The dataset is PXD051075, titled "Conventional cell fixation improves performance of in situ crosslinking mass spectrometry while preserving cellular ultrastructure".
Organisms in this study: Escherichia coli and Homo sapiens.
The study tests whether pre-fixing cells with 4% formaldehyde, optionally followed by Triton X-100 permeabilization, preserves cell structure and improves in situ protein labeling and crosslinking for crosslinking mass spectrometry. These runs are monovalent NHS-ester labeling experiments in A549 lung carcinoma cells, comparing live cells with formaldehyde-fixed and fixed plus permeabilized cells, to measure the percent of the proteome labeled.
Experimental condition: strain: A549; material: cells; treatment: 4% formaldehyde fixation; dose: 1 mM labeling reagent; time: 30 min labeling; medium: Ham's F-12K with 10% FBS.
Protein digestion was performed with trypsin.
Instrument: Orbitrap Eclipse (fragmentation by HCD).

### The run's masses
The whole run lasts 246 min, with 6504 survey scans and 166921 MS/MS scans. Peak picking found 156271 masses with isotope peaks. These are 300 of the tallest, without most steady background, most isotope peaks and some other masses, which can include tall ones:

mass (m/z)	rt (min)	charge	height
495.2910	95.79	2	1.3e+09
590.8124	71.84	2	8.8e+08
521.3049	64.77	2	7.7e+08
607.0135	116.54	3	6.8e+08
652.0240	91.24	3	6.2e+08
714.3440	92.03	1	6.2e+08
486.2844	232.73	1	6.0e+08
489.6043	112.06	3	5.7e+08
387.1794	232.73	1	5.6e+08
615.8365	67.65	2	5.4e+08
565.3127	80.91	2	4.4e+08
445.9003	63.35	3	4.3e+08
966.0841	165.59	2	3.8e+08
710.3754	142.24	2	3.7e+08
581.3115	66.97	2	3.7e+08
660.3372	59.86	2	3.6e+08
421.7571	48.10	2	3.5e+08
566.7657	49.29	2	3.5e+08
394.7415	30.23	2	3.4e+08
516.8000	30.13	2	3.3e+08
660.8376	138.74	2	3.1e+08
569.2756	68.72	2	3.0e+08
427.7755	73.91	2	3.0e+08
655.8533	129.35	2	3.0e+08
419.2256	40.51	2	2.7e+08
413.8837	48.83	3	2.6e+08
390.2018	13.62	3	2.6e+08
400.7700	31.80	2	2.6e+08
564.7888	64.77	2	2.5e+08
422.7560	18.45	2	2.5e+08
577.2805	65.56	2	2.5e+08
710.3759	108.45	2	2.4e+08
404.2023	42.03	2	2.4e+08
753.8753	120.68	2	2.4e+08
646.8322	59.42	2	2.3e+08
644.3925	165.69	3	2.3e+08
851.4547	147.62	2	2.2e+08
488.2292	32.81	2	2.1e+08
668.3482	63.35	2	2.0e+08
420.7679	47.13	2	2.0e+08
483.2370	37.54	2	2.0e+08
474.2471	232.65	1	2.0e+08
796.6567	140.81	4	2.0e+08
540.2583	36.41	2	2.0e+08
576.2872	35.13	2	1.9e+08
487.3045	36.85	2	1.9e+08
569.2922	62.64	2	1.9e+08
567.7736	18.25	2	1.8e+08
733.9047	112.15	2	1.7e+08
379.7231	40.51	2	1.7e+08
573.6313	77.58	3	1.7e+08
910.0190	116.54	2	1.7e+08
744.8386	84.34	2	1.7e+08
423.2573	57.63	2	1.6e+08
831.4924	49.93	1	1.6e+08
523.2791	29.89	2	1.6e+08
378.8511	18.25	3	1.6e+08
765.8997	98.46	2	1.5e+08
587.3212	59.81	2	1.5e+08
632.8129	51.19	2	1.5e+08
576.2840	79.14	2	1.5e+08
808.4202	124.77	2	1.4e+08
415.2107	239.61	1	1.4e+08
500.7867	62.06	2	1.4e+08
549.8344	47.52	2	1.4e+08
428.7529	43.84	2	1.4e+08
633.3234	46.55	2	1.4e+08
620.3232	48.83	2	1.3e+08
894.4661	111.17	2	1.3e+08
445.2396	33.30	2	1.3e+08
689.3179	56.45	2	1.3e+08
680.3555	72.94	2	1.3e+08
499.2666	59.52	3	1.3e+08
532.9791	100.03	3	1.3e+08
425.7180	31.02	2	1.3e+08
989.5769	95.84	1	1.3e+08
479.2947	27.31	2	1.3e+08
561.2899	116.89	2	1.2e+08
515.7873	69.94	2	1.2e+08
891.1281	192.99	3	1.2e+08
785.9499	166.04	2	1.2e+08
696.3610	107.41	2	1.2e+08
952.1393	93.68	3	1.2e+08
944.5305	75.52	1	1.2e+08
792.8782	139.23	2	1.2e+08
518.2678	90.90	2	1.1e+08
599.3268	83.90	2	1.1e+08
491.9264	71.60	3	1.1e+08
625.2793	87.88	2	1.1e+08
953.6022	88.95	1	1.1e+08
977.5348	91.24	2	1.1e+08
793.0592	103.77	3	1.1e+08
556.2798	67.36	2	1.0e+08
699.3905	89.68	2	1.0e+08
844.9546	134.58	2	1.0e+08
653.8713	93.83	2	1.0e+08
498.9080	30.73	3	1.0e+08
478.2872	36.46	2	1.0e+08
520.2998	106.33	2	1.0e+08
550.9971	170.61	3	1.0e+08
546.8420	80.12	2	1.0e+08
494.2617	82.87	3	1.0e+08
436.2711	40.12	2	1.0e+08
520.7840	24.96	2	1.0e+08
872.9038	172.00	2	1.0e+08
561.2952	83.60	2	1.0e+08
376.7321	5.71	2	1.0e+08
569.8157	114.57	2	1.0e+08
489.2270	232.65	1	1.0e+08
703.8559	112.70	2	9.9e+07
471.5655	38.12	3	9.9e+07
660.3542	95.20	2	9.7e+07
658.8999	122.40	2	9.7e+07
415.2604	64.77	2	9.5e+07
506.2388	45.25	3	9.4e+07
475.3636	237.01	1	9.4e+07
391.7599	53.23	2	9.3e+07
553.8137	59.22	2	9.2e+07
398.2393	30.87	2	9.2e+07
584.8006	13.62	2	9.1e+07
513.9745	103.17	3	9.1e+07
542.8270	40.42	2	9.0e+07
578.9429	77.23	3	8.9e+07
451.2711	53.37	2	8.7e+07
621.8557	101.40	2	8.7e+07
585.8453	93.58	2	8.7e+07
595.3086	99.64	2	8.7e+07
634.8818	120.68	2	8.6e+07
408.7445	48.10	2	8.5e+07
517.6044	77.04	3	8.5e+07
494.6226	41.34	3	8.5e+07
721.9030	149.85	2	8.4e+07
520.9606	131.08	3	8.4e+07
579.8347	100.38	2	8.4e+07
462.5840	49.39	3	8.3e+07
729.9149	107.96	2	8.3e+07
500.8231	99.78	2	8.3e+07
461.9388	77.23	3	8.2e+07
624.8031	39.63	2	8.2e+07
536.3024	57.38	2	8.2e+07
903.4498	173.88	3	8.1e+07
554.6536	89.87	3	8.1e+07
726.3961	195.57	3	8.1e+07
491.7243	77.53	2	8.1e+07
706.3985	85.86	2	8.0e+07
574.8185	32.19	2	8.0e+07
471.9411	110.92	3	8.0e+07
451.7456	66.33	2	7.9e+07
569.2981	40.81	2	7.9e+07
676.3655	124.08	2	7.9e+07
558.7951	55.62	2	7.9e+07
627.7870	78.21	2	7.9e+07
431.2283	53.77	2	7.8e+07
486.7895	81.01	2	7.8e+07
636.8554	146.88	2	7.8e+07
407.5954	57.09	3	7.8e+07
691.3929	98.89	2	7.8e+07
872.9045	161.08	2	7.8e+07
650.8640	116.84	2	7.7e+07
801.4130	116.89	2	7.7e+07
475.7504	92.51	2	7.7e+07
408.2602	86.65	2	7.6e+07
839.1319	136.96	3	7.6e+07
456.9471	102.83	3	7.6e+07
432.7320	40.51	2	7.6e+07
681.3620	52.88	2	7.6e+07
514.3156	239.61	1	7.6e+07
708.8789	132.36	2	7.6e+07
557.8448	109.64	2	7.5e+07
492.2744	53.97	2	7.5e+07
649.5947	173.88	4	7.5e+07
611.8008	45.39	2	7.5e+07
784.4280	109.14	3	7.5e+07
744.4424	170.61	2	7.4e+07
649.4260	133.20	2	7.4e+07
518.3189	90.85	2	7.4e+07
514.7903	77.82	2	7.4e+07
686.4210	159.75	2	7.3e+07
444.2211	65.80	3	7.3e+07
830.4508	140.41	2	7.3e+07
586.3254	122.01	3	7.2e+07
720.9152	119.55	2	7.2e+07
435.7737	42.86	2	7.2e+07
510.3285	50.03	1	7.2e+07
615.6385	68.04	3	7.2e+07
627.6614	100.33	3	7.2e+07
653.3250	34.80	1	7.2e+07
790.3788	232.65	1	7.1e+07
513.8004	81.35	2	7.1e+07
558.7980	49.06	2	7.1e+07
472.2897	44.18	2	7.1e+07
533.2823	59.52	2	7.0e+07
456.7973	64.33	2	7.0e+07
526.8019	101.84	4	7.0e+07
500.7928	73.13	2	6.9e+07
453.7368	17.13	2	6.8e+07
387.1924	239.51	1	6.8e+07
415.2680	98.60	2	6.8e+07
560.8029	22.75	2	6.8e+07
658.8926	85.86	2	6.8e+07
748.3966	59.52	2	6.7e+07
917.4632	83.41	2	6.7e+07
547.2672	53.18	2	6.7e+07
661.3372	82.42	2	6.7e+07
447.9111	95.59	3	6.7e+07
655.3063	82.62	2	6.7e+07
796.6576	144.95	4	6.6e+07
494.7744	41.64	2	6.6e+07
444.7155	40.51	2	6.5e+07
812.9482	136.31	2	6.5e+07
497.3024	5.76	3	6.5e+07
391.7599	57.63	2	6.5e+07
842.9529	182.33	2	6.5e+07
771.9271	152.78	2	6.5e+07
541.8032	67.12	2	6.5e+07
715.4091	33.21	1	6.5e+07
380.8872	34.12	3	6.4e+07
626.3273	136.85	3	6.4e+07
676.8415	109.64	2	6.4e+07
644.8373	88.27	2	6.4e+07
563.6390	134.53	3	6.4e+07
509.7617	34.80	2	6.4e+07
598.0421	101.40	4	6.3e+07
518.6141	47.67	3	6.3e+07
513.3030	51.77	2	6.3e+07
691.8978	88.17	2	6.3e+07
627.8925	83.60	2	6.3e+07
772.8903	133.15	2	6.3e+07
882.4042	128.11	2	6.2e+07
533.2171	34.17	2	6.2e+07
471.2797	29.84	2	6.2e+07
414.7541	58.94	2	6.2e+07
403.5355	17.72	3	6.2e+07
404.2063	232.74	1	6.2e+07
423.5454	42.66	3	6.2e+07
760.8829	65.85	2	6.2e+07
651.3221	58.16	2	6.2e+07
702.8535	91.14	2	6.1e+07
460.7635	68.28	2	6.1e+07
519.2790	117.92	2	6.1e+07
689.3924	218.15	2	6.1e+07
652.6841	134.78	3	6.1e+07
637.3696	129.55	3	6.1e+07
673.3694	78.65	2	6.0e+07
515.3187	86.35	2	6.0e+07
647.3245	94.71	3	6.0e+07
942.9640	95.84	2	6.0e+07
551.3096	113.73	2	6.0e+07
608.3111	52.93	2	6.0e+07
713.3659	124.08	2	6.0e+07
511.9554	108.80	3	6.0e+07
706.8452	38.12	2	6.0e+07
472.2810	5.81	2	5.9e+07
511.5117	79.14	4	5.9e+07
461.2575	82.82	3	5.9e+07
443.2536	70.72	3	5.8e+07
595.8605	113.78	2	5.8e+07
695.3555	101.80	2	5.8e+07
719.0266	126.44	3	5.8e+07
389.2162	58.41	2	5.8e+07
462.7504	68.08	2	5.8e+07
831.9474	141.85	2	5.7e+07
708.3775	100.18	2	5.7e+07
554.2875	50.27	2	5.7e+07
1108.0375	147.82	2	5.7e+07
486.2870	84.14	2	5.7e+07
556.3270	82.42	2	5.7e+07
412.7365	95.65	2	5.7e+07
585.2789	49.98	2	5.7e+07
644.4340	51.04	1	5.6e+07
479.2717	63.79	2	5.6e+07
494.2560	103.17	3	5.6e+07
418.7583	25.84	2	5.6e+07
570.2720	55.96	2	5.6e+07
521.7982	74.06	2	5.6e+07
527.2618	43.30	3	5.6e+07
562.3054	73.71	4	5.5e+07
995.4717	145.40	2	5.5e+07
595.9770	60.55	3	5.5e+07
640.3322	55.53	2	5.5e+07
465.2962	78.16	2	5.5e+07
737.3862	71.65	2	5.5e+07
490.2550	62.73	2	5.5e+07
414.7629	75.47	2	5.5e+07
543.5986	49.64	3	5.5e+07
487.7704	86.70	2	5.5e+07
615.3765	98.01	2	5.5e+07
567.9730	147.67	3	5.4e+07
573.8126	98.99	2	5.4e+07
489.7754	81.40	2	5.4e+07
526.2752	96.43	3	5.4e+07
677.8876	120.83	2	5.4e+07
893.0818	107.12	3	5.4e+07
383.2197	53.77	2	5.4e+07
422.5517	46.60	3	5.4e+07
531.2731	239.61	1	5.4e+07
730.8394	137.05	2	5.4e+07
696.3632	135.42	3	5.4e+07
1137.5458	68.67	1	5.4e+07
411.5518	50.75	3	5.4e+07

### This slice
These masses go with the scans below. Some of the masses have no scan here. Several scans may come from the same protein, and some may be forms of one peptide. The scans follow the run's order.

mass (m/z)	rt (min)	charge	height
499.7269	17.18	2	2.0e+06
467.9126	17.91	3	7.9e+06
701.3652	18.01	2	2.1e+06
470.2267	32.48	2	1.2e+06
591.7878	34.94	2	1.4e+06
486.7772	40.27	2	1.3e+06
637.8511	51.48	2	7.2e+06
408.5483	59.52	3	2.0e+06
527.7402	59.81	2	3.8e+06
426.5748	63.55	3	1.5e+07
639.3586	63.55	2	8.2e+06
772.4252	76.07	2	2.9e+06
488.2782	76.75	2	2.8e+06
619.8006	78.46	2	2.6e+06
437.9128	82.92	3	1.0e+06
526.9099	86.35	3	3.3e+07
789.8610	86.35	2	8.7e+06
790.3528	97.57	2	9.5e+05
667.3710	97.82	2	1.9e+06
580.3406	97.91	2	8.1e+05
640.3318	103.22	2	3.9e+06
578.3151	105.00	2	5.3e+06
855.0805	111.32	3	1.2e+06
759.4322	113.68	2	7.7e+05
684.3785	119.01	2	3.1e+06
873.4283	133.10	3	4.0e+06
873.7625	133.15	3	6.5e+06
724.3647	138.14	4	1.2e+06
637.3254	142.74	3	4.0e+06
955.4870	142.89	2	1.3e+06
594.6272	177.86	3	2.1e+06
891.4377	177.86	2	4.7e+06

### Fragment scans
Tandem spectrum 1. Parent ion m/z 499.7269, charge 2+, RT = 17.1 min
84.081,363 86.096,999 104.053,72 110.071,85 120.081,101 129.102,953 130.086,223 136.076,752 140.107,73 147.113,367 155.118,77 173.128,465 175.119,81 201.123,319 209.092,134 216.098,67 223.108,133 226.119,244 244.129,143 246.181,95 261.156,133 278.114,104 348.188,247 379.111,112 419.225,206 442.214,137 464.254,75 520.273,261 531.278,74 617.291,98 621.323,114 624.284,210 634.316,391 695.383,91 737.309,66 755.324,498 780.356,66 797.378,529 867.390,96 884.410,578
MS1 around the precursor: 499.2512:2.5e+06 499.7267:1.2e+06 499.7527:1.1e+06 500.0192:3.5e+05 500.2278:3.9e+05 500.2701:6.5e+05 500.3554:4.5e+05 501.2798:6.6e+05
Best candidate: DKMC[+57.0215]SMVK
Match probability: 0.99
Source protein: Small ribosomal subunit protein eS1 (RPS3A, P61247)
Fragment ions: 84.081 K-NH3 immonium, 104.053 M immonium, 129.102 y1-H2O+, 130.086 y1-NH3+, 147.113 y1+, 226.119 b2-H2O+, 244.129 b2+, 246.181 y2+, 379.111 internal MC[+57.0215]S, 442.214 y7++, 464.254 y4+, 624.284 y5+, 737.309 y6-H2O+, 755.324 y6+
Apparently also in the isolation window: LSYNTASNK, 2+, precursor 499.25. Ions: 201.123 b2+, 261.156 y2+, 348.188 y3+, 419.225 y4+, 520.273 y5+, 634.316 y6+, 797.378 y7+, 884.410 y8+

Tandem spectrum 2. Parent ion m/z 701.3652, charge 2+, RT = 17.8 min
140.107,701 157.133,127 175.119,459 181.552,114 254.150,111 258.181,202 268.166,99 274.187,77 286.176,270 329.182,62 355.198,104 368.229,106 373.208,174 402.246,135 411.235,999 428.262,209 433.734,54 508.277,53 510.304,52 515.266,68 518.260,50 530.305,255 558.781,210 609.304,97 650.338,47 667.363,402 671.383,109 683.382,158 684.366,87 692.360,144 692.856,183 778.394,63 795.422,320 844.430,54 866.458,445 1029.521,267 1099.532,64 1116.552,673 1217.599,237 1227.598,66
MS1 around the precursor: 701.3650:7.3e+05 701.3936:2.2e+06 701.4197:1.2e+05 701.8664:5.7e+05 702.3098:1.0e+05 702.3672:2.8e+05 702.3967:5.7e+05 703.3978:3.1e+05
Best candidate: K[+56.0262]TSYAQHQQVR
Match probability: 0.70
Next best: [+56.0262]-KTSYAQHQQVR [0.20]
Source protein: Small ribosomal subunit protein eS1 (RPS3A, P61247)
Fragment ions, assuming the first: 157.133 a1+, 175.119 y1+, 258.181 a2+, 268.166 b2-H2O+, 274.187 y2+, 286.176 b2+, 355.198 b3-H2O+, 373.208 b3+, 402.246 y3+, 433.734 y7++, 515.266 y8++, 518.260 b4-H2O+, 530.305 y4+, 558.781 y9++, 609.304 y10++, 650.338 y5-NH3+, 667.363 y5+, 692.360 precursor-H2O++, 692.856 precursor-NH3++, 778.394 y6-NH3+, 795.422 y6+, 866.458 y7+, 1029.521 y8+, 1099.532 y9-NH3+, 1116.552 y9+, 1217.599 y10+

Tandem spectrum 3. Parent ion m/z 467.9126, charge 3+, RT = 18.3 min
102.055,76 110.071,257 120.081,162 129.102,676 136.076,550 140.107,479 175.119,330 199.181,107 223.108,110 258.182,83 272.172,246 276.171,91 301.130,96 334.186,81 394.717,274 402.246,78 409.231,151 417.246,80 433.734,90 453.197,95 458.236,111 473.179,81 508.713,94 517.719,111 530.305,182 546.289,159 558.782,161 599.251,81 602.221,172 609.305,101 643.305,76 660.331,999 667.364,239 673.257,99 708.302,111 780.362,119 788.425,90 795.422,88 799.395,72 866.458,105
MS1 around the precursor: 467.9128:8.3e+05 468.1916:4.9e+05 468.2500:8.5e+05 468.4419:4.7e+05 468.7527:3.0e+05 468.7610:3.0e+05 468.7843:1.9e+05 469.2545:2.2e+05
Best candidate: K[+56.0262]TSYAQHQQVR
Match probability: 0.85
Next best: another sequence or form [0.15]
Source protein: Small ribosomal subunit protein eS1 (RPS3A, P61247)
Fragment ions: 110.071 H immonium, 136.076 Y immonium, 175.119 y1+, 258.182 a2+, 334.186 y5++, 402.246 y3+, 433.734 y7++, 530.305 y4+, 558.782 y9++, 609.305 y10++, 667.364 y5+, 795.422 y6+, 866.458 y7+

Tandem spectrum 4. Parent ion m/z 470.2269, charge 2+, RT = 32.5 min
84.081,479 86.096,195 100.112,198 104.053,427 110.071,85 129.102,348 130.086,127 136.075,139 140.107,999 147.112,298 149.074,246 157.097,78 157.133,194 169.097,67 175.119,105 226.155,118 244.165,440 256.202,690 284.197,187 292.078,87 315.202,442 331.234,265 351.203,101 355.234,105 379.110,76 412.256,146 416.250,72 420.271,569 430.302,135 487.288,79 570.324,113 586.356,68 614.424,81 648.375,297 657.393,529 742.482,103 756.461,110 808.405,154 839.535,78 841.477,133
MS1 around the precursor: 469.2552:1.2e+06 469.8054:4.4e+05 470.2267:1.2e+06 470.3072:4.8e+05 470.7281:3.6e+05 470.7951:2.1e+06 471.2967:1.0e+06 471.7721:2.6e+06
Best candidate: MC[+57.0215]SMVK[+56.0262]K
Match probability: 0.90
Source protein: Small ribosomal subunit protein eS1 (RPS3A, P61247)
Fragment ions: 84.081 K-NH3 immonium, 104.053 M immonium, 129.102 y1-H2O+, 130.086 y1-NH3+, 147.112 y1+, 292.078 b2+, 331.234 y2+, 379.110 b3+, 430.302 y3+, 648.375 y5+, 808.405 y6+

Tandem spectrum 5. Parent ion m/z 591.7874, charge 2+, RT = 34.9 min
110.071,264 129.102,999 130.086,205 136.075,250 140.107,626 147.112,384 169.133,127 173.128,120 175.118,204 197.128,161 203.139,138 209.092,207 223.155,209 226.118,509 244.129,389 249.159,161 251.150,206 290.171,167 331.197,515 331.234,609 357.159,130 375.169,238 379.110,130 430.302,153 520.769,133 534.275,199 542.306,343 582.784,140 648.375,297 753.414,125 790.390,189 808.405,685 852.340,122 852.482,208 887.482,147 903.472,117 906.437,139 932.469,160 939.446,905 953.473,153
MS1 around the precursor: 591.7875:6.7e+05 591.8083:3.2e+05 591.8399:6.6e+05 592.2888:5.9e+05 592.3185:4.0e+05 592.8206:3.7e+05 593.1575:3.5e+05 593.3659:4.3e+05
Compared with scan 4, this peptide measures about 243.12 Da heavier. Shared peaks include scan 4's y1+, y2+, y3+, y5+ and y6+.
Best candidate: DKMC[+57.0215]SMVK[+56.0262]K
Match probability: 0.90
Source protein: Small ribosomal subunit protein eS1 (RPS3A, P61247)
Fragment ions: 129.102 y1-H2O+, 130.086 y1-NH3+, 147.112 y1+, 226.118 b2-H2O+, 244.129 b2+, 331.234 y2+, 357.159 b3-H2O+, 375.169 b3+, 379.110 internal MC[+57.0215]S, 430.302 y3+, 534.275 y8++, 582.784 precursor-H2O++, 648.375 y5+, 790.390 y6-H2O+, 808.405 y6+, 852.340 b7+, 939.446 y7+

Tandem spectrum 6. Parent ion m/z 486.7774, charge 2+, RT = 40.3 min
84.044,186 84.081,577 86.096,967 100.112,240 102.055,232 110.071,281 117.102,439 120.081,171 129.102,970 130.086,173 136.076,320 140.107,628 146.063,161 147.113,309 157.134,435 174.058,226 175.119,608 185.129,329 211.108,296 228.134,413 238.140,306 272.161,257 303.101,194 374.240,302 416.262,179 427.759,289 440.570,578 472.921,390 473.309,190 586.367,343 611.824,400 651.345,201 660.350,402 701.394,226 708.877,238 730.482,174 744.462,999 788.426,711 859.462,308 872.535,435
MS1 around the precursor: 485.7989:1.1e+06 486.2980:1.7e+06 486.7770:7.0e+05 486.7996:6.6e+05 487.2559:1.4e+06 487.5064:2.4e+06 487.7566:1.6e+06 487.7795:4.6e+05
Best candidate: IASDGLK[+56.0262]GR
Match probability: 0.90
Source protein: Small ribosomal subunit protein eS1 (RPS3A, P61247)
Fragment ions: 86.096 L/I immonium, 157.134 a2+, 175.119 y1+, 185.129 b2+, 272.161 b3+, 416.262 y3+, 586.367 y5+, 701.394 y6+, 788.426 y7+, 859.462 y8+

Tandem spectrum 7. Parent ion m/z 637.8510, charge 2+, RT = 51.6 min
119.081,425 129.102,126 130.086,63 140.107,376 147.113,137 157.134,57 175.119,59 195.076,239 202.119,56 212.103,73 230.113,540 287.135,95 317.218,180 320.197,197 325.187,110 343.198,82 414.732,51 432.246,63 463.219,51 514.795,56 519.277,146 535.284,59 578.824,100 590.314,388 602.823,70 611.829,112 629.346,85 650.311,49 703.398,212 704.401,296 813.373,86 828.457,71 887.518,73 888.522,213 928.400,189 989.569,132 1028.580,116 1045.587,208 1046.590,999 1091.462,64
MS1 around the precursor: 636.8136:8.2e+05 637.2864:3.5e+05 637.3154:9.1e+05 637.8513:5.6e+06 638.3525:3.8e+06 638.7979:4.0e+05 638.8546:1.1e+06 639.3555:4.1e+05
Best candidate: TQGTK[+56.0262]IASDGLK
Match probability: 0.90
Source protein: Small ribosomal subunit protein eS1 (RPS3A, P61247)
Fragment ions: 129.102 y1-H2O+, 130.086 y1-NH3+, 147.113 y1+, 202.119 a2+, 212.103 b2-H2O+, 230.113 b2+, 287.135 b3+, 317.218 y3+, 343.198 b6++, 432.246 y4+, 519.277 y5+, 590.314 y6+, 703.398 y7+, 887.518 y8+, 1045.587 y10+

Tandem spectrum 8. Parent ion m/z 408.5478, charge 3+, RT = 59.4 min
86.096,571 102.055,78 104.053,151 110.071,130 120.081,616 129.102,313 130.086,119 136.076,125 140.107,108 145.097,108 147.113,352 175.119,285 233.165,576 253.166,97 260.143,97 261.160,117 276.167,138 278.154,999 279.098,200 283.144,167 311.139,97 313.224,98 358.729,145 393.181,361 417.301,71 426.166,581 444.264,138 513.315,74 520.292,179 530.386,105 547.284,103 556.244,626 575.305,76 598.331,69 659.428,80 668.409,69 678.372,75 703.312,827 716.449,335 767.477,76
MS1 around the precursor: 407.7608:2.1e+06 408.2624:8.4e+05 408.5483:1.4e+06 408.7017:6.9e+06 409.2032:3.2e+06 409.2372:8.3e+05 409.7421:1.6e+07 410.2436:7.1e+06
Best candidate: KK[+56.0262]MMEIMTR
Match probability: 0.60
Next best: K[+56.0262]KMMEIMTR [0.15]; another sequence or form [0.25]
Source protein: Small ribosomal subunit protein eS1 (RPS3A, P61247), if the peptide is right
Fragment ions, assuming the first: 86.096 L/I immonium, 102.055 E immonium, 104.053 M immonium, 175.119 y1+, 276.167 y2+, 313.224 b2+, 444.264 b3+, 520.292 y4+, 575.305 b4+

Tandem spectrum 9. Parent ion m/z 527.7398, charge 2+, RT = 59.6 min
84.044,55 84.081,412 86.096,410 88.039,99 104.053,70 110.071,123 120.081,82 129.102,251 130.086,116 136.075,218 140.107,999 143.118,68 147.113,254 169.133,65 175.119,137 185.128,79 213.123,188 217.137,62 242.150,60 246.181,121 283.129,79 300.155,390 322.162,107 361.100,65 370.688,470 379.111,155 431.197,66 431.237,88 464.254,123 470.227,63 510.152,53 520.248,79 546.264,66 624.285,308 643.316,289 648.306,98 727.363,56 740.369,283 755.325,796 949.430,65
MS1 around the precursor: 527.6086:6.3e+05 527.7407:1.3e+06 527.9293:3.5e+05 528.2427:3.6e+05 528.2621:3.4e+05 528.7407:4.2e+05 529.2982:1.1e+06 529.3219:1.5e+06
Relative to scan 1, this peptide measures about 56.03 Da heavier. Recurring here: that scan's y1+, y2+, y4+, y5+ and y6+. Shifted by that mass, divided by the ion's charge: scan 1's b2+ to 300.155, y7++ to 470.227.
Best candidate: DK[+56.0262]MC[+57.0215]SMVK
Match probability: 0.90
Source protein: Small ribosomal subunit protein eS1 (RPS3A, P61247)
Fragment ions: 84.081 K-NH3 immonium, 88.039 a1+, 104.053 M immonium, 129.102 y1-H2O+, 130.086 y1-NH3+, 147.113 y1+, 246.181 y2+, 283.129 b2-NH3+, 300.155 b2+, 361.100 internal MC[+57.0215]S-H2O, 379.111 internal MC[+57.0215]S, 431.197 b3+, 464.254 y4+, 470.227 y7++, 510.152 internal MC[+57.0215]SM, 624.285 y5+, 755.325 y6+

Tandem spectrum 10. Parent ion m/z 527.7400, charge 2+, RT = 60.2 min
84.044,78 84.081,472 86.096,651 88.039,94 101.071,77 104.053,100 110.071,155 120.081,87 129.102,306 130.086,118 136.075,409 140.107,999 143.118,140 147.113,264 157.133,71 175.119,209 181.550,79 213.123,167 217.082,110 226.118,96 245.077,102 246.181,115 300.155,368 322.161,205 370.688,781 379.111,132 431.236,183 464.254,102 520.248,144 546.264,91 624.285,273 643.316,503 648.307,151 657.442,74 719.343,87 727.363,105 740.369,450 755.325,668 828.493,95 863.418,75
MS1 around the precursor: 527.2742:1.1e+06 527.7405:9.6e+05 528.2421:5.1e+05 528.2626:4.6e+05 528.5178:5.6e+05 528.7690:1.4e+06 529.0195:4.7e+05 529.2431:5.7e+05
The same precursor as scan 9. The peaks in common include that scan's b2+, y1+, y2+, y4+, y5+ and y6+.
Best candidate: DK[+56.0262]MC[+57.0215]SMVK
Match probability: 0.90
Source protein: Small ribosomal subunit protein eS1 (RPS3A, P61247)
Fragment ions: 84.081 K-NH3 immonium, 88.039 a1+, 104.053 M immonium, 129.102 y1-H2O+, 130.086 y1-NH3+, 147.113 y1+, 246.181 y2+, 300.155 b2+, 379.111 internal MC[+57.0215]S, 464.254 y4+, 624.285 y5+, 755.325 y6+

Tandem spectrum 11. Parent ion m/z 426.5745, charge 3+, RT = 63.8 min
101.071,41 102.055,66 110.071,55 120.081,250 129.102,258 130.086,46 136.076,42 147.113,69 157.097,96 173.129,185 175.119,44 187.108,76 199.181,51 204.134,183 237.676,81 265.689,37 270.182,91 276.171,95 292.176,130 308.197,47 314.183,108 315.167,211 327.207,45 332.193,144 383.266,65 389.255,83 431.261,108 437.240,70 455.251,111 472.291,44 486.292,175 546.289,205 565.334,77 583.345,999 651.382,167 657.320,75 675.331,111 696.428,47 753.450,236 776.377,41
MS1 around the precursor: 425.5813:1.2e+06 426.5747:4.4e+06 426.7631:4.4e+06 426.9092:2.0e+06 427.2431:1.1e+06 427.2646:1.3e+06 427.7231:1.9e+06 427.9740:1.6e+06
Best candidate: FKLITEDVQGK
Match probability: 0.99
Source protein: Small ribosomal subunit protein eS1 (RPS3A, P61247)
Fragment ions: 101.071 Q immonium, 102.055 E immonium, 120.081 F immonium, 129.102 y1-H2O+, 130.086 y1-NH3+, 147.113 y1+, 187.108 y2-NH3+, 204.134 y2+, 276.171 b2+, 314.183 y3-H2O+, 315.167 y3-NH3+, 332.193 y3+, 389.255 b3+, 431.261 y4+, 546.289 y5+, 657.320 y6-H2O+, 675.331 y6+, 776.377 y7+
Apparently also in the isolation window: VGLPPLEK, 2+, precursor 426.76. Ions: 157.097 b2+, 270.182 b3+, 486.292 y4+, 583.345 y5+, 696.428 y6+, 753.450 y7+

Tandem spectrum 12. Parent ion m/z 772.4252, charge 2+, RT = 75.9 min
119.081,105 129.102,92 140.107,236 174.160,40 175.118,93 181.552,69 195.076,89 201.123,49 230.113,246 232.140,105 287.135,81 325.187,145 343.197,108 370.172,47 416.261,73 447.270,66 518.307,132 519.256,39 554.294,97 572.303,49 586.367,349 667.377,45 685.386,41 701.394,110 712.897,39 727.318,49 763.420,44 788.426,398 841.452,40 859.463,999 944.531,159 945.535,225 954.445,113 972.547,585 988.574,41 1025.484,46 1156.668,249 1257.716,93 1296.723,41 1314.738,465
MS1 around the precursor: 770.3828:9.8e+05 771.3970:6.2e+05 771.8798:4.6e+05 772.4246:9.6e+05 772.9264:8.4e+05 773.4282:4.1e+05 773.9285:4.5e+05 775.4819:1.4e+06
Compared with scan 7, the neutral mass is about 269.15 Da heavier. The peaks in common include that scan's b2+ and b3+. Shifted by that mass: scan 7's y1+ to 416.261 (y3+ here), y3+ to 586.367 (y5+ here), y4+ to 701.394 (y6+ here), y5+ to 788.426 (y7+ here), y6+ to 859.463 (y8+ here).
Best candidate: TQGTK[+56.0262]IASDGLK[+56.0262]GR
Match probability: 0.90
Source protein: Small ribosomal subunit protein eS1 (RPS3A, P61247)
Fragment ions: 175.118 y1+, 230.113 b2+, 232.140 y2+, 287.135 b3+, 325.187 internal GTK[+56.0262]-H2O, 343.197 internal GTK[+56.0262], 370.172 b4-H2O+, 416.261 y3+, 554.294 b5-H2O+, 572.303 b5+, 586.367 y5+, 667.377 b6-H2O+, 685.386 b6+, 701.394 y6+, 712.897 y13-H2O++, 763.420 precursor-H2O++, 788.426 y7+, 841.452 y8-H2O+, 859.463 y8+, 972.547 y9+, 1156.668 y10+, 1257.716 y11+, 1296.723 y12-H2O+, 1314.738 y12+

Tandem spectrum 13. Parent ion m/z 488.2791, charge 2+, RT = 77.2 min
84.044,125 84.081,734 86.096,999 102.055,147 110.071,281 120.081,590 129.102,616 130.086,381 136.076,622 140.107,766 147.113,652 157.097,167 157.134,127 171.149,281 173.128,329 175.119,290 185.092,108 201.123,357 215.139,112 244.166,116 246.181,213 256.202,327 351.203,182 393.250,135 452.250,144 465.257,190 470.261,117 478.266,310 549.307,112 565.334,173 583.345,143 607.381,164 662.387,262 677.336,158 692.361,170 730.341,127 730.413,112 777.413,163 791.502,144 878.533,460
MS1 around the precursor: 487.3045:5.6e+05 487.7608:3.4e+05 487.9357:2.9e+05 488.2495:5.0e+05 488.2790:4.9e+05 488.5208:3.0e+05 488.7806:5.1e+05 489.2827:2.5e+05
Best candidate: VVDPFSK[+56.0262]K
Match probability: 0.90
Source protein: Small ribosomal subunit protein eS1 (RPS3A, P61247)
Fragment ions: 84.081 K-NH3 immonium, 120.081 F immonium, 129.102 y1-H2O+, 130.086 y1-NH3+, 147.113 y1+, 171.149 a2+, 565.334 y4+, 662.387 y5+, 777.413 y6+

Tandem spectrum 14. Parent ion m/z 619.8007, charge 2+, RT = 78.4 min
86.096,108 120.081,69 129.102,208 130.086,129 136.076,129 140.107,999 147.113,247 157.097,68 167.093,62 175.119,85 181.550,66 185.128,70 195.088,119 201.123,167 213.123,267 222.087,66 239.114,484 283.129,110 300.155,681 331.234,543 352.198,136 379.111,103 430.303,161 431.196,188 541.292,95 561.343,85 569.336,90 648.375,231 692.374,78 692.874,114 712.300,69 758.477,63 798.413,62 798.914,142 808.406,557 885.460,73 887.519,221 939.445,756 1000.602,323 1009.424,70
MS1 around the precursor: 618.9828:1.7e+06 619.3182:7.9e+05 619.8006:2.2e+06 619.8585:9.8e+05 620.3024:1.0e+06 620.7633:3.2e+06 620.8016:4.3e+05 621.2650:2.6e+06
Relative to scan 5, the neutral mass is about 56.03 Da heavier. The peaks in common include scan 5's y1+, y2+, y3+, y5+, y6+ and y7+. Shifted by that mass: that scan's b2+ to 300.155, b3+ to 431.196.
Best candidate: DK[+56.0262]MC[+57.0215]SMVK[+56.0262]K
Match probability: 0.90
Source protein: Small ribosomal subunit protein eS1 (RPS3A, P61247)
Fragment ions: 129.102 y1-H2O+, 130.086 y1-NH3+, 147.113 y1+, 283.129 b2-NH3+, 300.155 b2+, 331.234 y2+, 379.111 internal MC[+57.0215]S, 430.303 y3+, 431.196 b3+, 561.343 y4+, 648.375 y5+, 808.406 y6+, 939.445 y7+

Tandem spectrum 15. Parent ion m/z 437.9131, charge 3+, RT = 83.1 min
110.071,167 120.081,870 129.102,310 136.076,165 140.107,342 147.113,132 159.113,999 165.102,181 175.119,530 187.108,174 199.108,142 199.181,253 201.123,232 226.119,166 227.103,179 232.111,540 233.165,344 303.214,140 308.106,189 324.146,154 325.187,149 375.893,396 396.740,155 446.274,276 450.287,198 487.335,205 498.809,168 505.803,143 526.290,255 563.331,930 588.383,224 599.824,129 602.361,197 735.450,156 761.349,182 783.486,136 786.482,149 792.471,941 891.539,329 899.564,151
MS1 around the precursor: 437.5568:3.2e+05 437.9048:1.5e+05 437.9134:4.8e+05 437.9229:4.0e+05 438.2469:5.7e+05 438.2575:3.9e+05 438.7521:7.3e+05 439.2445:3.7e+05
Best candidate: LFC[+57.0215]VGFTK[+56.0262]KR
Match probability: 0.85
Next best: another sequence or form [0.15]
Source protein: Small ribosomal subunit protein eS1 (RPS3A, P61247)
Fragment ions: 120.081 F immonium, 175.119 y1+, 233.165 a2+, 303.214 y2+, 396.740 y6++, 446.274 y7++, 487.335 y3+, 526.290 y8++, 588.383 y4+, 599.824 y9++, 735.450 y5+, 792.471 y6+, 891.539 y7+

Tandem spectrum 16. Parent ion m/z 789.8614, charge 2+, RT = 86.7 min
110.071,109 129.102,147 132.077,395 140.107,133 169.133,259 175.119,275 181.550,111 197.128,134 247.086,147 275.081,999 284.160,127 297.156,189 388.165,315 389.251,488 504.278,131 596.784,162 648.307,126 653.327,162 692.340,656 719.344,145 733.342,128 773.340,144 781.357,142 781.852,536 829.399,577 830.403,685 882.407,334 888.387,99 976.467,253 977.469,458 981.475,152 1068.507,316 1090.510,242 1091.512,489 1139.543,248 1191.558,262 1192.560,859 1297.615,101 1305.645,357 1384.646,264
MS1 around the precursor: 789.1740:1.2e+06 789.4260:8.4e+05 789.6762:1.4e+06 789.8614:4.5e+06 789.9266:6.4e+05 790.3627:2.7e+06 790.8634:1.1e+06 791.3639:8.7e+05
Best candidate: NC[+57.0215]LTNFHGMDLTR
Match probability: 0.99
Source protein: Small ribosomal subunit protein eS1 (RPS3A, P61247)
Fragment ions: 110.071 H immonium, 175.119 y1+, 247.086 a2+, 275.081 b2+, 388.165 b3+, 389.251 y3+, 504.278 y4+, 692.340 y6+, 829.399 y7+, 976.467 y8+, 1090.510 y9+, 1191.558 y10+

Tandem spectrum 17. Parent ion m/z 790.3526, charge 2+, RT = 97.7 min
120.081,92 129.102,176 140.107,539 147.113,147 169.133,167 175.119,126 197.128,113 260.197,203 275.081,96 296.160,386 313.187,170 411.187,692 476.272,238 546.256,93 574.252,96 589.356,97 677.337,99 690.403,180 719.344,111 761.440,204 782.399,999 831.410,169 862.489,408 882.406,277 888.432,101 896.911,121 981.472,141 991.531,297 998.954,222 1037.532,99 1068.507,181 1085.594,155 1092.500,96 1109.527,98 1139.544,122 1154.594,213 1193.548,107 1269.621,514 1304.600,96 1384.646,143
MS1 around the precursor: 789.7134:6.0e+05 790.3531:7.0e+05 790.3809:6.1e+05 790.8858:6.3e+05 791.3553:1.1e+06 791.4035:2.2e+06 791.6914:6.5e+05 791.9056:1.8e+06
Best candidate: unknown

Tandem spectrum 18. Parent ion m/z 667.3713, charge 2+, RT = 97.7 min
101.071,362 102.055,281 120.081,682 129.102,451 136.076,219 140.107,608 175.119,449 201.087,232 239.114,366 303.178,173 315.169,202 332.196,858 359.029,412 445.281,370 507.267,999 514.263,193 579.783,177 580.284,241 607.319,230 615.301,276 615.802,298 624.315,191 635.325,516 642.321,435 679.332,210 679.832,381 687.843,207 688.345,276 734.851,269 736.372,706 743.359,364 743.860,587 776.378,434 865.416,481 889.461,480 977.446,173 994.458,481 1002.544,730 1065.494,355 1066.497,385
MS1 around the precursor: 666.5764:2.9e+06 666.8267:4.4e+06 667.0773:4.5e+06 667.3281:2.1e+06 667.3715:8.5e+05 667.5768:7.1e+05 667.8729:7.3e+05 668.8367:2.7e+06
Best candidate: FK[+56.0262]LITEDVQGK
Match probability: 0.40
Next best: another sequence or form [0.60]
Source protein: Small ribosomal subunit protein eS1 (RPS3A, P61247), if the peptide is right
Fragment ions: 101.071 Q immonium, 102.055 E immonium, 120.081 F immonium, 129.102 y1-H2O+, 315.169 b2-NH3+, 332.196 b2+, 445.281 b3+, 776.378 y7+, 889.461 y8+, 1002.544 b8+

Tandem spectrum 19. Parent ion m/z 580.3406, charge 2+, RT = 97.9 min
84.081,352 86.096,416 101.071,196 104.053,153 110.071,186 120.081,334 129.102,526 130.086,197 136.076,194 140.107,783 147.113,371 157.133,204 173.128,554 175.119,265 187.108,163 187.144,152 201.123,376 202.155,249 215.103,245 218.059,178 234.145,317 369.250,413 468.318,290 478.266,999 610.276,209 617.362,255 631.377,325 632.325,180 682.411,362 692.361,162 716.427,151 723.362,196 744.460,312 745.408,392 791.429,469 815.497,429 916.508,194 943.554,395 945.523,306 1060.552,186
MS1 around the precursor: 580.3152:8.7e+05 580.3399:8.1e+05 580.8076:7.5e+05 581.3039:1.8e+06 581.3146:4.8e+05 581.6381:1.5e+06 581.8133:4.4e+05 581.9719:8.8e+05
Best candidate: K[+56.0262]K[+56.0262]VVDPFSK
Match probability: 0.90
Source protein: Small ribosomal subunit protein eS1 (RPS3A, P61247)
Fragment ions: 84.081 K-NH3 immonium, 120.081 F immonium, 129.102 y1-H2O+, 130.086 y1-NH3+, 147.113 y1+, 157.133 a1+, 234.145 y2+, 369.250 b2+, 468.318 b3+, 478.266 y4+, 682.411 b5+, 692.361 y6+, 791.429 y7+

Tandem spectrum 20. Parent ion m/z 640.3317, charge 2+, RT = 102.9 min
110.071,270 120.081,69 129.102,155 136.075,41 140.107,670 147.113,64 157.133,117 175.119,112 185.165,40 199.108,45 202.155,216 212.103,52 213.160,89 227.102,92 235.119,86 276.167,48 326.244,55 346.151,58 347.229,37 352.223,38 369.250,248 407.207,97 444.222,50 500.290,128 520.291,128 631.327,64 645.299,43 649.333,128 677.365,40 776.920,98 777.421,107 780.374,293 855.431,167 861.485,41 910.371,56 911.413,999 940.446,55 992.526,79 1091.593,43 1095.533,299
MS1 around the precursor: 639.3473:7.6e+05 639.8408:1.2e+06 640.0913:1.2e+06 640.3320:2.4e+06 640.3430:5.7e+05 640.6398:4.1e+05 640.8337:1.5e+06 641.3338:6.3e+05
Best candidate: K[+56.0262]K[+56.0262]MMEIMTR
Match probability: 0.65
Next best: [+56.0262]-KK[+56.0262]MMEIMTR [0.25]
Source protein: Small ribosomal subunit protein eS1 (RPS3A, P61247)
Fragment ions, assuming the first: 157.133 a1+, 175.119 y1+, 276.167 y2+, 352.223 b2-NH3+, 369.250 b2+, 407.207 y3+, 500.290 b3+, 520.291 y4+, 631.327 b4+, 649.333 y5+, 780.374 y6+, 911.413 y7+, 1095.533 y8+

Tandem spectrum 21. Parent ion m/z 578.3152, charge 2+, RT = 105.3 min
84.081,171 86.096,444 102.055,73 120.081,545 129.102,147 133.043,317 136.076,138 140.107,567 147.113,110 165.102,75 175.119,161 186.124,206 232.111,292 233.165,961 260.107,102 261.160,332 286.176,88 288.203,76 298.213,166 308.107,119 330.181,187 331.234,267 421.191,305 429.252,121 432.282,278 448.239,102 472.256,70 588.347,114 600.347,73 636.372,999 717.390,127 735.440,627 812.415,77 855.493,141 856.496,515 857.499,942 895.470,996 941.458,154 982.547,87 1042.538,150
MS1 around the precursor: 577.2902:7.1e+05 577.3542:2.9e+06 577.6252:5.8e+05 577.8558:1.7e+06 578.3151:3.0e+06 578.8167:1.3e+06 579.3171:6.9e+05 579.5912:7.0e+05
Relative to scan 15, the neutral mass is about 156.10 Da lighter. Shifted by that mass: that scan's y2+ to 147.113 (y1+ here), y3+ to 331.234 (y2+ here), y4+ to 432.282 (y3+ here), y6+ to 636.372 (y5+ here), y7+ to 735.440 (y6+ here).
Best candidate: LFC[+57.0215]VGFTK[+56.0262]K
Match probability: 0.90
Source protein: Small ribosomal subunit protein eS1 (RPS3A, P61247)
Fragment ions: 84.081 K-NH3 immonium, 86.096 L/I immonium, 120.081 F immonium, 129.102 y1-H2O+, 133.043 C(cam) immonium, 147.113 y1+, 232.111 internal C[+57.0215]V-CO, 233.165 a2+, 260.107 internal C[+57.0215]V, 261.160 b2+, 286.176 internal TK[+56.0262], 308.107 internal FC[+57.0215], 331.234 y2+, 421.191 b3+, 432.282 y3+, 448.239 y7++, 636.372 y5+, 735.440 y6+, 895.470 y7+, 1042.538 y8+

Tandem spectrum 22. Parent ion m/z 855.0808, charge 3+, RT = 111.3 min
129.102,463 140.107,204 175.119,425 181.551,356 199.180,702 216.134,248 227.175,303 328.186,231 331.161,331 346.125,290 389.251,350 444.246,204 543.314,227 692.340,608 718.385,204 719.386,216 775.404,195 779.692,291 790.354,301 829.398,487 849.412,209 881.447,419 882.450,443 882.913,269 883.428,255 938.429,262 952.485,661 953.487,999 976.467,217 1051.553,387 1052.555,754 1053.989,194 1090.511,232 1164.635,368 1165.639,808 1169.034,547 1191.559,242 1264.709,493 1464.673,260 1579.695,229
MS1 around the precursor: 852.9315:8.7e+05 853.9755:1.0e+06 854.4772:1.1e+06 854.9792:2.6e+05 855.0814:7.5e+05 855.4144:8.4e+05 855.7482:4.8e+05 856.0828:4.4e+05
Compared with scan 16, the neutral mass is about 984.51 Da heavier. Recurring here: scan 16's y1+, y3+, y6+, y7+, y8+, y9+ and y10+.
Best candidate: LITEDVQGKN[+0.9840]C[+57.0215]LTNFHGMDLTR
Match probability: 0.99
Source protein: Small ribosomal subunit protein eS1 (RPS3A, P61247)
Fragment ions: 175.119 y1+, 199.180 a2+, 227.175 b2+, 346.125 internal TED, 389.251 y3+, 692.340 y6+, 779.692 y20+++, 790.354 y13++, 829.398 y7+, 849.412 precursor-NH3+++, 882.913 y15++, 938.429 y16-NH3++, 976.467 y8+, 1053.989 y18++, 1090.511 y9+, 1169.034 y20++, 1191.559 y10+, 1464.673 y12+, 1579.695 y13+

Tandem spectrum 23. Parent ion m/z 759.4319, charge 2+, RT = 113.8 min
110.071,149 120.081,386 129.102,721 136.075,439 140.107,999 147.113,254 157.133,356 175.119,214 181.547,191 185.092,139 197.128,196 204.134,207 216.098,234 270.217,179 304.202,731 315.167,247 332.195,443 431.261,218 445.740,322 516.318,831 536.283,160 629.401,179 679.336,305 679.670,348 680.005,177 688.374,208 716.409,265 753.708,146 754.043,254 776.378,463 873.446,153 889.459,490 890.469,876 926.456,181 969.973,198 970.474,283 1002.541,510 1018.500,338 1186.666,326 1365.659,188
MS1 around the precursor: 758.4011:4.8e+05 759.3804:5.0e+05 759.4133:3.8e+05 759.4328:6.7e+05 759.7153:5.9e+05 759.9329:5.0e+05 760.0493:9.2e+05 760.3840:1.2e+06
Compared with scan 11, this peptide measures about 240.15 Da heavier. Recurring here: scan 11's y1+, y2+, y4+ and y7+. Moved by the same mass: that scan's b2+ to 516.318 (b3+ here), b3+ to 629.401 (b4+ here).
Best candidate: K[+56.0262]FK[+56.0262]LITEDVQGK
Match probability: 0.90
Source protein: Small ribosomal subunit protein eS1 (RPS3A, P61247)
Fragment ions: 120.081 F immonium, 129.102 y1-H2O+, 147.113 y1+, 157.133 a1+, 204.134 y2+, 304.202 a2+, 315.167 b2-NH3+, 332.195 b2+, 431.261 y4+, 516.318 b3+, 629.401 b4+, 776.378 y7+, 889.459 y8+, 1002.541 y9+, 1186.666 b9+

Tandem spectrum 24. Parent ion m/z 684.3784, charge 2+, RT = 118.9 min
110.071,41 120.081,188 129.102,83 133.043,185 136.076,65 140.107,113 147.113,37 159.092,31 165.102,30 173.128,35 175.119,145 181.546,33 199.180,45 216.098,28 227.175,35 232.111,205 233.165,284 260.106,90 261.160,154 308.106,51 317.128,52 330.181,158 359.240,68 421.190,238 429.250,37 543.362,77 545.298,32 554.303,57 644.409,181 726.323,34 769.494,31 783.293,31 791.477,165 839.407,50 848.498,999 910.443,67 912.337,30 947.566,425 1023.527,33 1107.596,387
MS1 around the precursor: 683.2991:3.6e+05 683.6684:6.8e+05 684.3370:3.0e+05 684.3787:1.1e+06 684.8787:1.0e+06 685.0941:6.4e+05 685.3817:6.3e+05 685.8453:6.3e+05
Compared with scan 15, the neutral mass is about 56.02 Da heavier. Recurring here: scan 15's y1+. Shifted by that mass: that scan's y2+ to 359.240, y3+ to 543.362, y4+ to 644.409, y5+ to 791.477, y6+ to 848.498.
Best candidate: LFC[+57.0215]VGFTK[+56.0262]K[+56.0262]R
Match probability: 0.90
Source protein: Small ribosomal subunit protein eS1 (RPS3A, P61247)
Fragment ions: 120.081 F immonium, 133.043 C(cam) immonium, 175.119 y1+, 232.111 internal C[+57.0215]V-CO, 233.165 a2+, 260.106 internal C[+57.0215]V, 261.160 b2+, 308.106 internal FC[+57.0215], 317.128 internal C[+57.0215]VG, 359.240 y2+, 421.190 b3+, 543.362 y3+, 545.298 y8-H2O++, 554.303 y8++, 644.409 y4+, 791.477 y5+, 848.498 y6+, 947.566 y7+, 1107.596 y8+

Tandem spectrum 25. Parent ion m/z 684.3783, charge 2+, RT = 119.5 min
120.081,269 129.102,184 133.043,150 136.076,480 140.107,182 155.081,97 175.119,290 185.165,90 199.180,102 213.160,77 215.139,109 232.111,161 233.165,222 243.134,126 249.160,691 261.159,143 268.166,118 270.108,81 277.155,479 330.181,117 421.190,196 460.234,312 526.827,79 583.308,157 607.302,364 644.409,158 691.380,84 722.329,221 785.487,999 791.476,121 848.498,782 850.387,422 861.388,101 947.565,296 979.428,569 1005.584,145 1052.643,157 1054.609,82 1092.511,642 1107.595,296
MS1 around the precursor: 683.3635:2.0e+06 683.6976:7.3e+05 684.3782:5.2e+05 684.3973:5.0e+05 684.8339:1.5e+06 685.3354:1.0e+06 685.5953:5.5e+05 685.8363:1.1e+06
The same precursor as scan 24. Shared peaks include scan 24's b2+, b3+, y1+, y4+, y5+, y6+, y7+ and y8+.
Best candidate: LFC[+57.0215]VGFTK[+56.0262]K[+56.0262]R
Match probability: 0.90
Source protein: Small ribosomal subunit protein eS1 (RPS3A, P61247)
Fragment ions: 120.081 F immonium, 133.043 C(cam) immonium, 175.119 y1+, 233.165 a2+, 261.159 b2+, 421.190 b3+, 644.409 y4+, 791.476 y5+, 848.498 y6+, 947.565 y7+, 1107.595 y8+

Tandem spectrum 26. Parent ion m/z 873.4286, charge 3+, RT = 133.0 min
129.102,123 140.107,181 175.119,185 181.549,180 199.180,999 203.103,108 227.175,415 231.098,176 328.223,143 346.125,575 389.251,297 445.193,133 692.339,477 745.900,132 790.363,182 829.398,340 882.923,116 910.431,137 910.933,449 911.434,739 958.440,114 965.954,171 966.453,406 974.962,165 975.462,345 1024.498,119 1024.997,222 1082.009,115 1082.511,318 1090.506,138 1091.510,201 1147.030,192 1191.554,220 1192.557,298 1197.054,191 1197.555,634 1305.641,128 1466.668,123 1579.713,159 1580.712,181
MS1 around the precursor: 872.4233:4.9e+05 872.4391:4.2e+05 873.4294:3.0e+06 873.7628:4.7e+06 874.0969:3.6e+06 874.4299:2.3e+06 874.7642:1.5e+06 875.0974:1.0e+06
Best candidate: LITEDVQGK[+56.0262]NC[+57.0215]LTNFHGMDLTR
Match probability: 0.35
Next best: another sequence or form [0.65]
Source protein: Small ribosomal subunit protein eS1 (RPS3A, P61247), if the peptide is right
Fragment ions: 175.119 y1+, 199.180 a2+, 227.175 b2+, 328.223 b3+, 346.125 internal TED, 389.251 y3+, 445.193 internal TEDV, 692.339 y6+, 829.398 y7+, 910.431 y15++, 965.954 y16-NH3++, 1090.506 y9+, 1191.554 y10+, 1192.557 y10+ iso1

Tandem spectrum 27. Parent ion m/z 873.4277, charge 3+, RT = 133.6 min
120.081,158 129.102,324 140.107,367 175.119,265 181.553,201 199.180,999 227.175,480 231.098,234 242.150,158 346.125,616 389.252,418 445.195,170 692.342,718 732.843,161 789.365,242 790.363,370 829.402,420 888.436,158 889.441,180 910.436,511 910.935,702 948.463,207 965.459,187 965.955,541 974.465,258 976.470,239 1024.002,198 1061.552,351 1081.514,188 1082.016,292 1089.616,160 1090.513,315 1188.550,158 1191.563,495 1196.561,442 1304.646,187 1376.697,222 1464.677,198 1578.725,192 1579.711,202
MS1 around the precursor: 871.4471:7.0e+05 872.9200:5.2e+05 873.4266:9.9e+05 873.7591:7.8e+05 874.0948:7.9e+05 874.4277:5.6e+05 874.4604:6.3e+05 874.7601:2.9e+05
Relative to scan 22, this peptide measures about 55.04 Da heavier. Recurring here: that scan's y1+, y3+, y6+, y7+, y8+, y9+, y10+ and y12+. Moved by the same mass, divided by the ion's charge: scan 22's y15++ to 910.436, y18++ to 1081.514, y20++ to 1196.561.
Best candidate: LITEDVQGK[+56.0262]NC[+57.0215]LTNFHGMDLTR
Match probability: 0.85
Next best: another sequence or form [0.15]
Source protein: Small ribosomal subunit protein eS1 (RPS3A, P61247)
Fragment ions: 120.081 F immonium, 175.119 y1+, 199.180 a2+, 227.175 b2+, 231.098 internal TE, 242.150 internal GK[+56.0262], 346.125 internal TED, 389.252 y3+, 445.195 internal TEDV, 692.342 y6+, 732.843 y12++, 829.402 y7+, 910.436 y15++, 910.935 y15++ iso1, 965.459 y16-H2O++, 965.955 y16-NH3++, 974.465 y16++, 976.470 y8+, 1024.002 y17++, 1081.514 y18++, 1082.016 y18++ iso1, 1090.513 y9+, 1191.563 y10+, 1196.561 y20++, 1304.646 y11+, 1464.677 y12+, 1578.725 y13+

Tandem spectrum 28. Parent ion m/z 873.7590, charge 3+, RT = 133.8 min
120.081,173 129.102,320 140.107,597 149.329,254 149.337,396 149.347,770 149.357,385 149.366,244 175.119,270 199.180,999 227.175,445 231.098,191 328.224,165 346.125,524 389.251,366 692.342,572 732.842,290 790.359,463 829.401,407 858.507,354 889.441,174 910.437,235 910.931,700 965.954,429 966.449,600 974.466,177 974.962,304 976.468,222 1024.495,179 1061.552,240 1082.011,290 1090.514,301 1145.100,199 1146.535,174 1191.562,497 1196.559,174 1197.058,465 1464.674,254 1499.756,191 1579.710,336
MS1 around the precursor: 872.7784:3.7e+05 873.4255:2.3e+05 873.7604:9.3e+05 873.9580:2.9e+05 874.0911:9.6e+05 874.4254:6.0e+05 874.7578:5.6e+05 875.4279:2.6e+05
Compared with scan 27, the neutral mass is about 0.99 Da heavier. The peaks in common include that scan's y3+, y6+, y7+, y8+, y9+, y10+, y12+ and y12++. Moved by the same mass, divided by the ion's charge: scan 27's y15++ to 910.931, y16++ to 974.962, y17++ to 1024.495, y18++ to 1082.011, y20++ to 1197.058.
Best candidate: LITEDVQGK[+57.0215]NC[+57.0215]LTNFHGMDLTR
Match probability: 0.70
Next best: another sequence or form [0.30]
Source protein: Small ribosomal subunit protein eS1 (RPS3A, P61247), if the peptide is right
Fragment ions: 120.081 F immonium, 175.119 y1+, 199.180 a2+, 227.175 b2+, 231.098 internal TE, 328.224 b3+, 346.125 internal TED, 389.251 y3+, 692.342 y6+, 732.842 y12++, 829.401 y7+, 910.931 y15++, 965.954 y16-H2O++, 966.449 y16-NH3++, 974.962 y16++, 976.468 y8+, 1024.495 y17++, 1082.011 y18++, 1090.514 y9+, 1146.535 y19++, 1191.562 y10+, 1197.058 y20++, 1464.674 y12+

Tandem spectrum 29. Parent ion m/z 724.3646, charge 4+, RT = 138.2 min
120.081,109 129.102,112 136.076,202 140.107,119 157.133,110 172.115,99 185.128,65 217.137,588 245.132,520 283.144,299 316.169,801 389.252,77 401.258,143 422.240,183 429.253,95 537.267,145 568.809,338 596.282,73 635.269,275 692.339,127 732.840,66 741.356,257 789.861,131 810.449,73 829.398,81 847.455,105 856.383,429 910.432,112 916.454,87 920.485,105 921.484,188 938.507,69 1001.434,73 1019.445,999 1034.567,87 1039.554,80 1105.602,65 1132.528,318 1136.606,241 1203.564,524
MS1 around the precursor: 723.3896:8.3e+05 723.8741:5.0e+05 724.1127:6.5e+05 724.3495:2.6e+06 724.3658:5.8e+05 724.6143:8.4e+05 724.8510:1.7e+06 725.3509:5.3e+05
Best candidate: FKLITEDVQGK[+56.0262]NC[+57.0215]LTNFHGMDLTR picked at isotope +1
Match probability: 0.40
Next best: another sequence or form [0.60]
Source protein: Small ribosomal subunit protein eS1 (RPS3A, P61247), if the peptide is right
Fragment ions: 120.081 F immonium, 389.252 b3+, 596.282 y10++, 692.339 y6+, 732.840 y12++, 789.861 y13++, 829.398 y7+, 847.455 b7+, 910.432 y15++

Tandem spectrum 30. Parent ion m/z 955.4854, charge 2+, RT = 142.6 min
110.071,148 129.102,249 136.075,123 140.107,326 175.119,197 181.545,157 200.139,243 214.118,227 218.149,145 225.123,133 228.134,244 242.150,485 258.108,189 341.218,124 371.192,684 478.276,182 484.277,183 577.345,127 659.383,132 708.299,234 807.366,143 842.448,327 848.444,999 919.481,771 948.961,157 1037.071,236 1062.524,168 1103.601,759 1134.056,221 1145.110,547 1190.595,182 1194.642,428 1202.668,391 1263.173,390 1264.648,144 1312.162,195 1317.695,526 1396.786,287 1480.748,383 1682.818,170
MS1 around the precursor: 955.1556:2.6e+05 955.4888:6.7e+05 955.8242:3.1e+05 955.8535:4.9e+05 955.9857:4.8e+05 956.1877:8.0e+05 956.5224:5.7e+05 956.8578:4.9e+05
Best candidate: KDWYDVK[+56.0262]APAMFNIR
Match probability: 0.90
Source protein: Small ribosomal subunit protein eS1 (RPS3A, P61247)
Fragment ions: 136.075 Y immonium, 175.119 y1+, 708.299 b5+, 807.366 b6+, 848.444 y7+, 919.481 y8+, 1062.524 b8+, 1103.601 y9+, 1202.668 y10+, 1317.695 y11+, 1480.748 y12+

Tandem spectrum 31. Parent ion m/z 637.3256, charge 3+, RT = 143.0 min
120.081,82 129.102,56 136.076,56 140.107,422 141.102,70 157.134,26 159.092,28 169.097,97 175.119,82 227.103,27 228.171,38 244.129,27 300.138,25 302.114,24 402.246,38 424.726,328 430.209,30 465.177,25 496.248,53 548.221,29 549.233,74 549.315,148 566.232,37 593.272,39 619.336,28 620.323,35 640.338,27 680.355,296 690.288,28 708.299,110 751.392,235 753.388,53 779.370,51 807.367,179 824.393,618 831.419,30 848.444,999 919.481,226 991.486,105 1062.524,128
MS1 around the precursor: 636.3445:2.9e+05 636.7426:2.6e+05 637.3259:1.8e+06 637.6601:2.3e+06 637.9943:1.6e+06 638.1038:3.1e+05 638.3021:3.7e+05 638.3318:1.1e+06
The same neutral mass as scan 30, at another charge and at about the same time. Recurring here: scan 30's b5+, b6+, b8+, y1+, y7+ and y8+.
Best candidate: KDWYDVK[+56.0262]APAMFNIR
Match probability: 0.90
Source protein: Small ribosomal subunit protein eS1 (RPS3A, P61247)
Fragment ions: 120.081 F immonium, 136.076 Y immonium, 141.102 internal AP-CO, 159.092 W immonium, 169.097 internal AP, 175.119 y1+, 227.103 b2-NH3+, 244.129 b2+, 300.138 internal PAM, 302.114 internal DW, 402.246 y3+, 424.726 y7++, 430.209 b3+, 465.177 internal DWY, 496.248 b7++, 549.315 y4+, 593.272 b4+, 680.355 y5+, 690.288 b5-H2O+, 708.299 b5+, 751.392 y6+, 779.370 a6+, 807.367 b6+, 831.419 y7-NH3+, 848.444 y7+, 919.481 y8+, 991.486 b7+, 1062.524 b8+

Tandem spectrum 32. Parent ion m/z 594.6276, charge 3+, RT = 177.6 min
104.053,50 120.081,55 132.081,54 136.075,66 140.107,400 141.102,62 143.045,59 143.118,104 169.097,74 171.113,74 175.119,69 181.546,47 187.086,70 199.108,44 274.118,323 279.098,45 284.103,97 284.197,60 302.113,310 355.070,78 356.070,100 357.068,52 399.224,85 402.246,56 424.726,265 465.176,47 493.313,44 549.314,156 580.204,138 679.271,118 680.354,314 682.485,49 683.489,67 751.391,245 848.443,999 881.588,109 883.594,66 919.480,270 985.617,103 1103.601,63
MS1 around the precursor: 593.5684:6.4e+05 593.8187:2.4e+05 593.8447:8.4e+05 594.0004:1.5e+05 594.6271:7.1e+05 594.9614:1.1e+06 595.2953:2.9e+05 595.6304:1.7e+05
Compared with scan 31, this peptide measures about 128.09 Da lighter. Recurring here: that scan's y1+, y3+, y4+, y5+, y6+, y7+, y7++ and y8+. Shifted by that mass: that scan's b3+ to 302.113 (b2+ here), b4+ to 465.176 (b3+ here), b5+ to 580.204 (b4+ here), b6+ to 679.271 (b5+ here).
Best candidate: DWYDVK[+56.0262]APAMFNIR
Match probability: 0.90
Source protein: Small ribosomal subunit protein eS1 (RPS3A, P61247)
Fragment ions: 104.053 M immonium, 120.081 F immonium, 136.075 Y immonium, 141.102 internal AP-CO, 169.097 internal AP, 175.119 y1+, 274.118 a2+, 279.098 internal YD, 284.103 b2-H2O+, 284.197 internal VK[+56.0262], 302.113 b2+, 399.224 internal DVK[+56.0262], 402.246 y3+, 424.726 y7++, 465.176 b3+, 549.314 y4+, 580.204 b4+, 679.271 b5+, 680.354 y5+, 751.391 y6+, 848.443 y7+, 919.480 y8+, 1103.601 y9+

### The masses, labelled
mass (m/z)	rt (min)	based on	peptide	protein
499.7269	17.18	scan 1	DKMC[+57.0215]SMVK	RPS3A
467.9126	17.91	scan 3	K[+56.0262]TSYAQHQQVR	RPS3A
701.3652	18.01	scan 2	K[+56.0262]TSYAQHQQVR (site uncertain)	RPS3A
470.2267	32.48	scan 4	MC[+57.0215]SMVK[+56.0262]K	RPS3A
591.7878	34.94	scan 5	DKMC[+57.0215]SMVK[+56.0262]K	RPS3A
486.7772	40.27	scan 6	IASDGLK[+56.0262]GR	RPS3A
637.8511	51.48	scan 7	TQGTK[+56.0262]IASDGLK	RPS3A
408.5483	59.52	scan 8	KK[+56.0262]MMEIMTR (uncertain)	RPS3A, if the peptide is right
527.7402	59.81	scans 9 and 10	DK[+56.0262]MC[+57.0215]SMVK	RPS3A
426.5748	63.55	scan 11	FKLITEDVQGK	RPS3A
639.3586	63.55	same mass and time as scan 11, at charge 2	FKLITEDVQGK	RPS3A
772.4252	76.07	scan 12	TQGTK[+56.0262]IASDGLK[+56.0262]GR	RPS3A
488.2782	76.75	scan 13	VVDPFSK[+56.0262]K	RPS3A
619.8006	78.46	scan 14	DK[+56.0262]MC[+57.0215]SMVK[+56.0262]K	RPS3A
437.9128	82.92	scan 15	LFC[+57.0215]VGFTK[+56.0262]KR	RPS3A
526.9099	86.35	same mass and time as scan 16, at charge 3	NC[+57.0215]LTNFHGMDLTR	RPS3A
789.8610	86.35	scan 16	NC[+57.0215]LTNFHGMDLTR	RPS3A
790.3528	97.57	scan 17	unassigned	-
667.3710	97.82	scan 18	FK[+56.0262]LITEDVQGK (only a guess)	RPS3A, if the peptide is right
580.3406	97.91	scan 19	K[+56.0262]K[+56.0262]VVDPFSK	RPS3A
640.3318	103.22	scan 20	K[+56.0262]K[+56.0262]MMEIMTR (site uncertain)	RPS3A
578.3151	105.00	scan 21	LFC[+57.0215]VGFTK[+56.0262]K	RPS3A
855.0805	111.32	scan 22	LITEDVQGKN[+0.9840]C[+57.0215]LTNFHGMDLTR	RPS3A
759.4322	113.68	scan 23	K[+56.0262]FK[+56.0262]LITEDVQGK	RPS3A
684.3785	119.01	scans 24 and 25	LFC[+57.0215]VGFTK[+56.0262]K[+56.0262]R	RPS3A
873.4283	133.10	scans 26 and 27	LITEDVQGK[+56.0262]NC[+57.0215]LTNFHGMDLTR	RPS3A
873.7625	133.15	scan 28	LITEDVQGK[+57.0215]NC[+57.0215]LTNFHGMDLTR (uncertain)	RPS3A, if the peptide is right
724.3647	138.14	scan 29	FKLITEDVQGK[+56.0262]NC[+57.0215]LTNFHGMDLTR picked at isotope +1 (only a guess)	RPS3A, if the peptide is right
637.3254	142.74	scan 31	KDWYDVK[+56.0262]APAMFNIR	RPS3A
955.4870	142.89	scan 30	KDWYDVK[+56.0262]APAMFNIR	RPS3A
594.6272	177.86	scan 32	DWYDVK[+56.0262]APAMFNIR	RPS3A
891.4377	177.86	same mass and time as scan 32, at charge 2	DWYDVK[+56.0262]APAMFNIR	RPS3A

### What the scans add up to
- Scans 1, 2, 3, 4, 5, 6, 7, 9, 10, 11, 12, 13, 14, 15, 16, 19, 20, 21, 22, 23, 24, 25, 27, 30, 31 and 32: 18 peptides of Small ribosomal subunit protein eS1 (RPS3A, P61247). These scans cover residues 19-42, 52-65, 83-116, 137-146, 152-162 and 166-174 of its 264 residues. Scans 8, 18, 26, 28 and 29 may belong here too.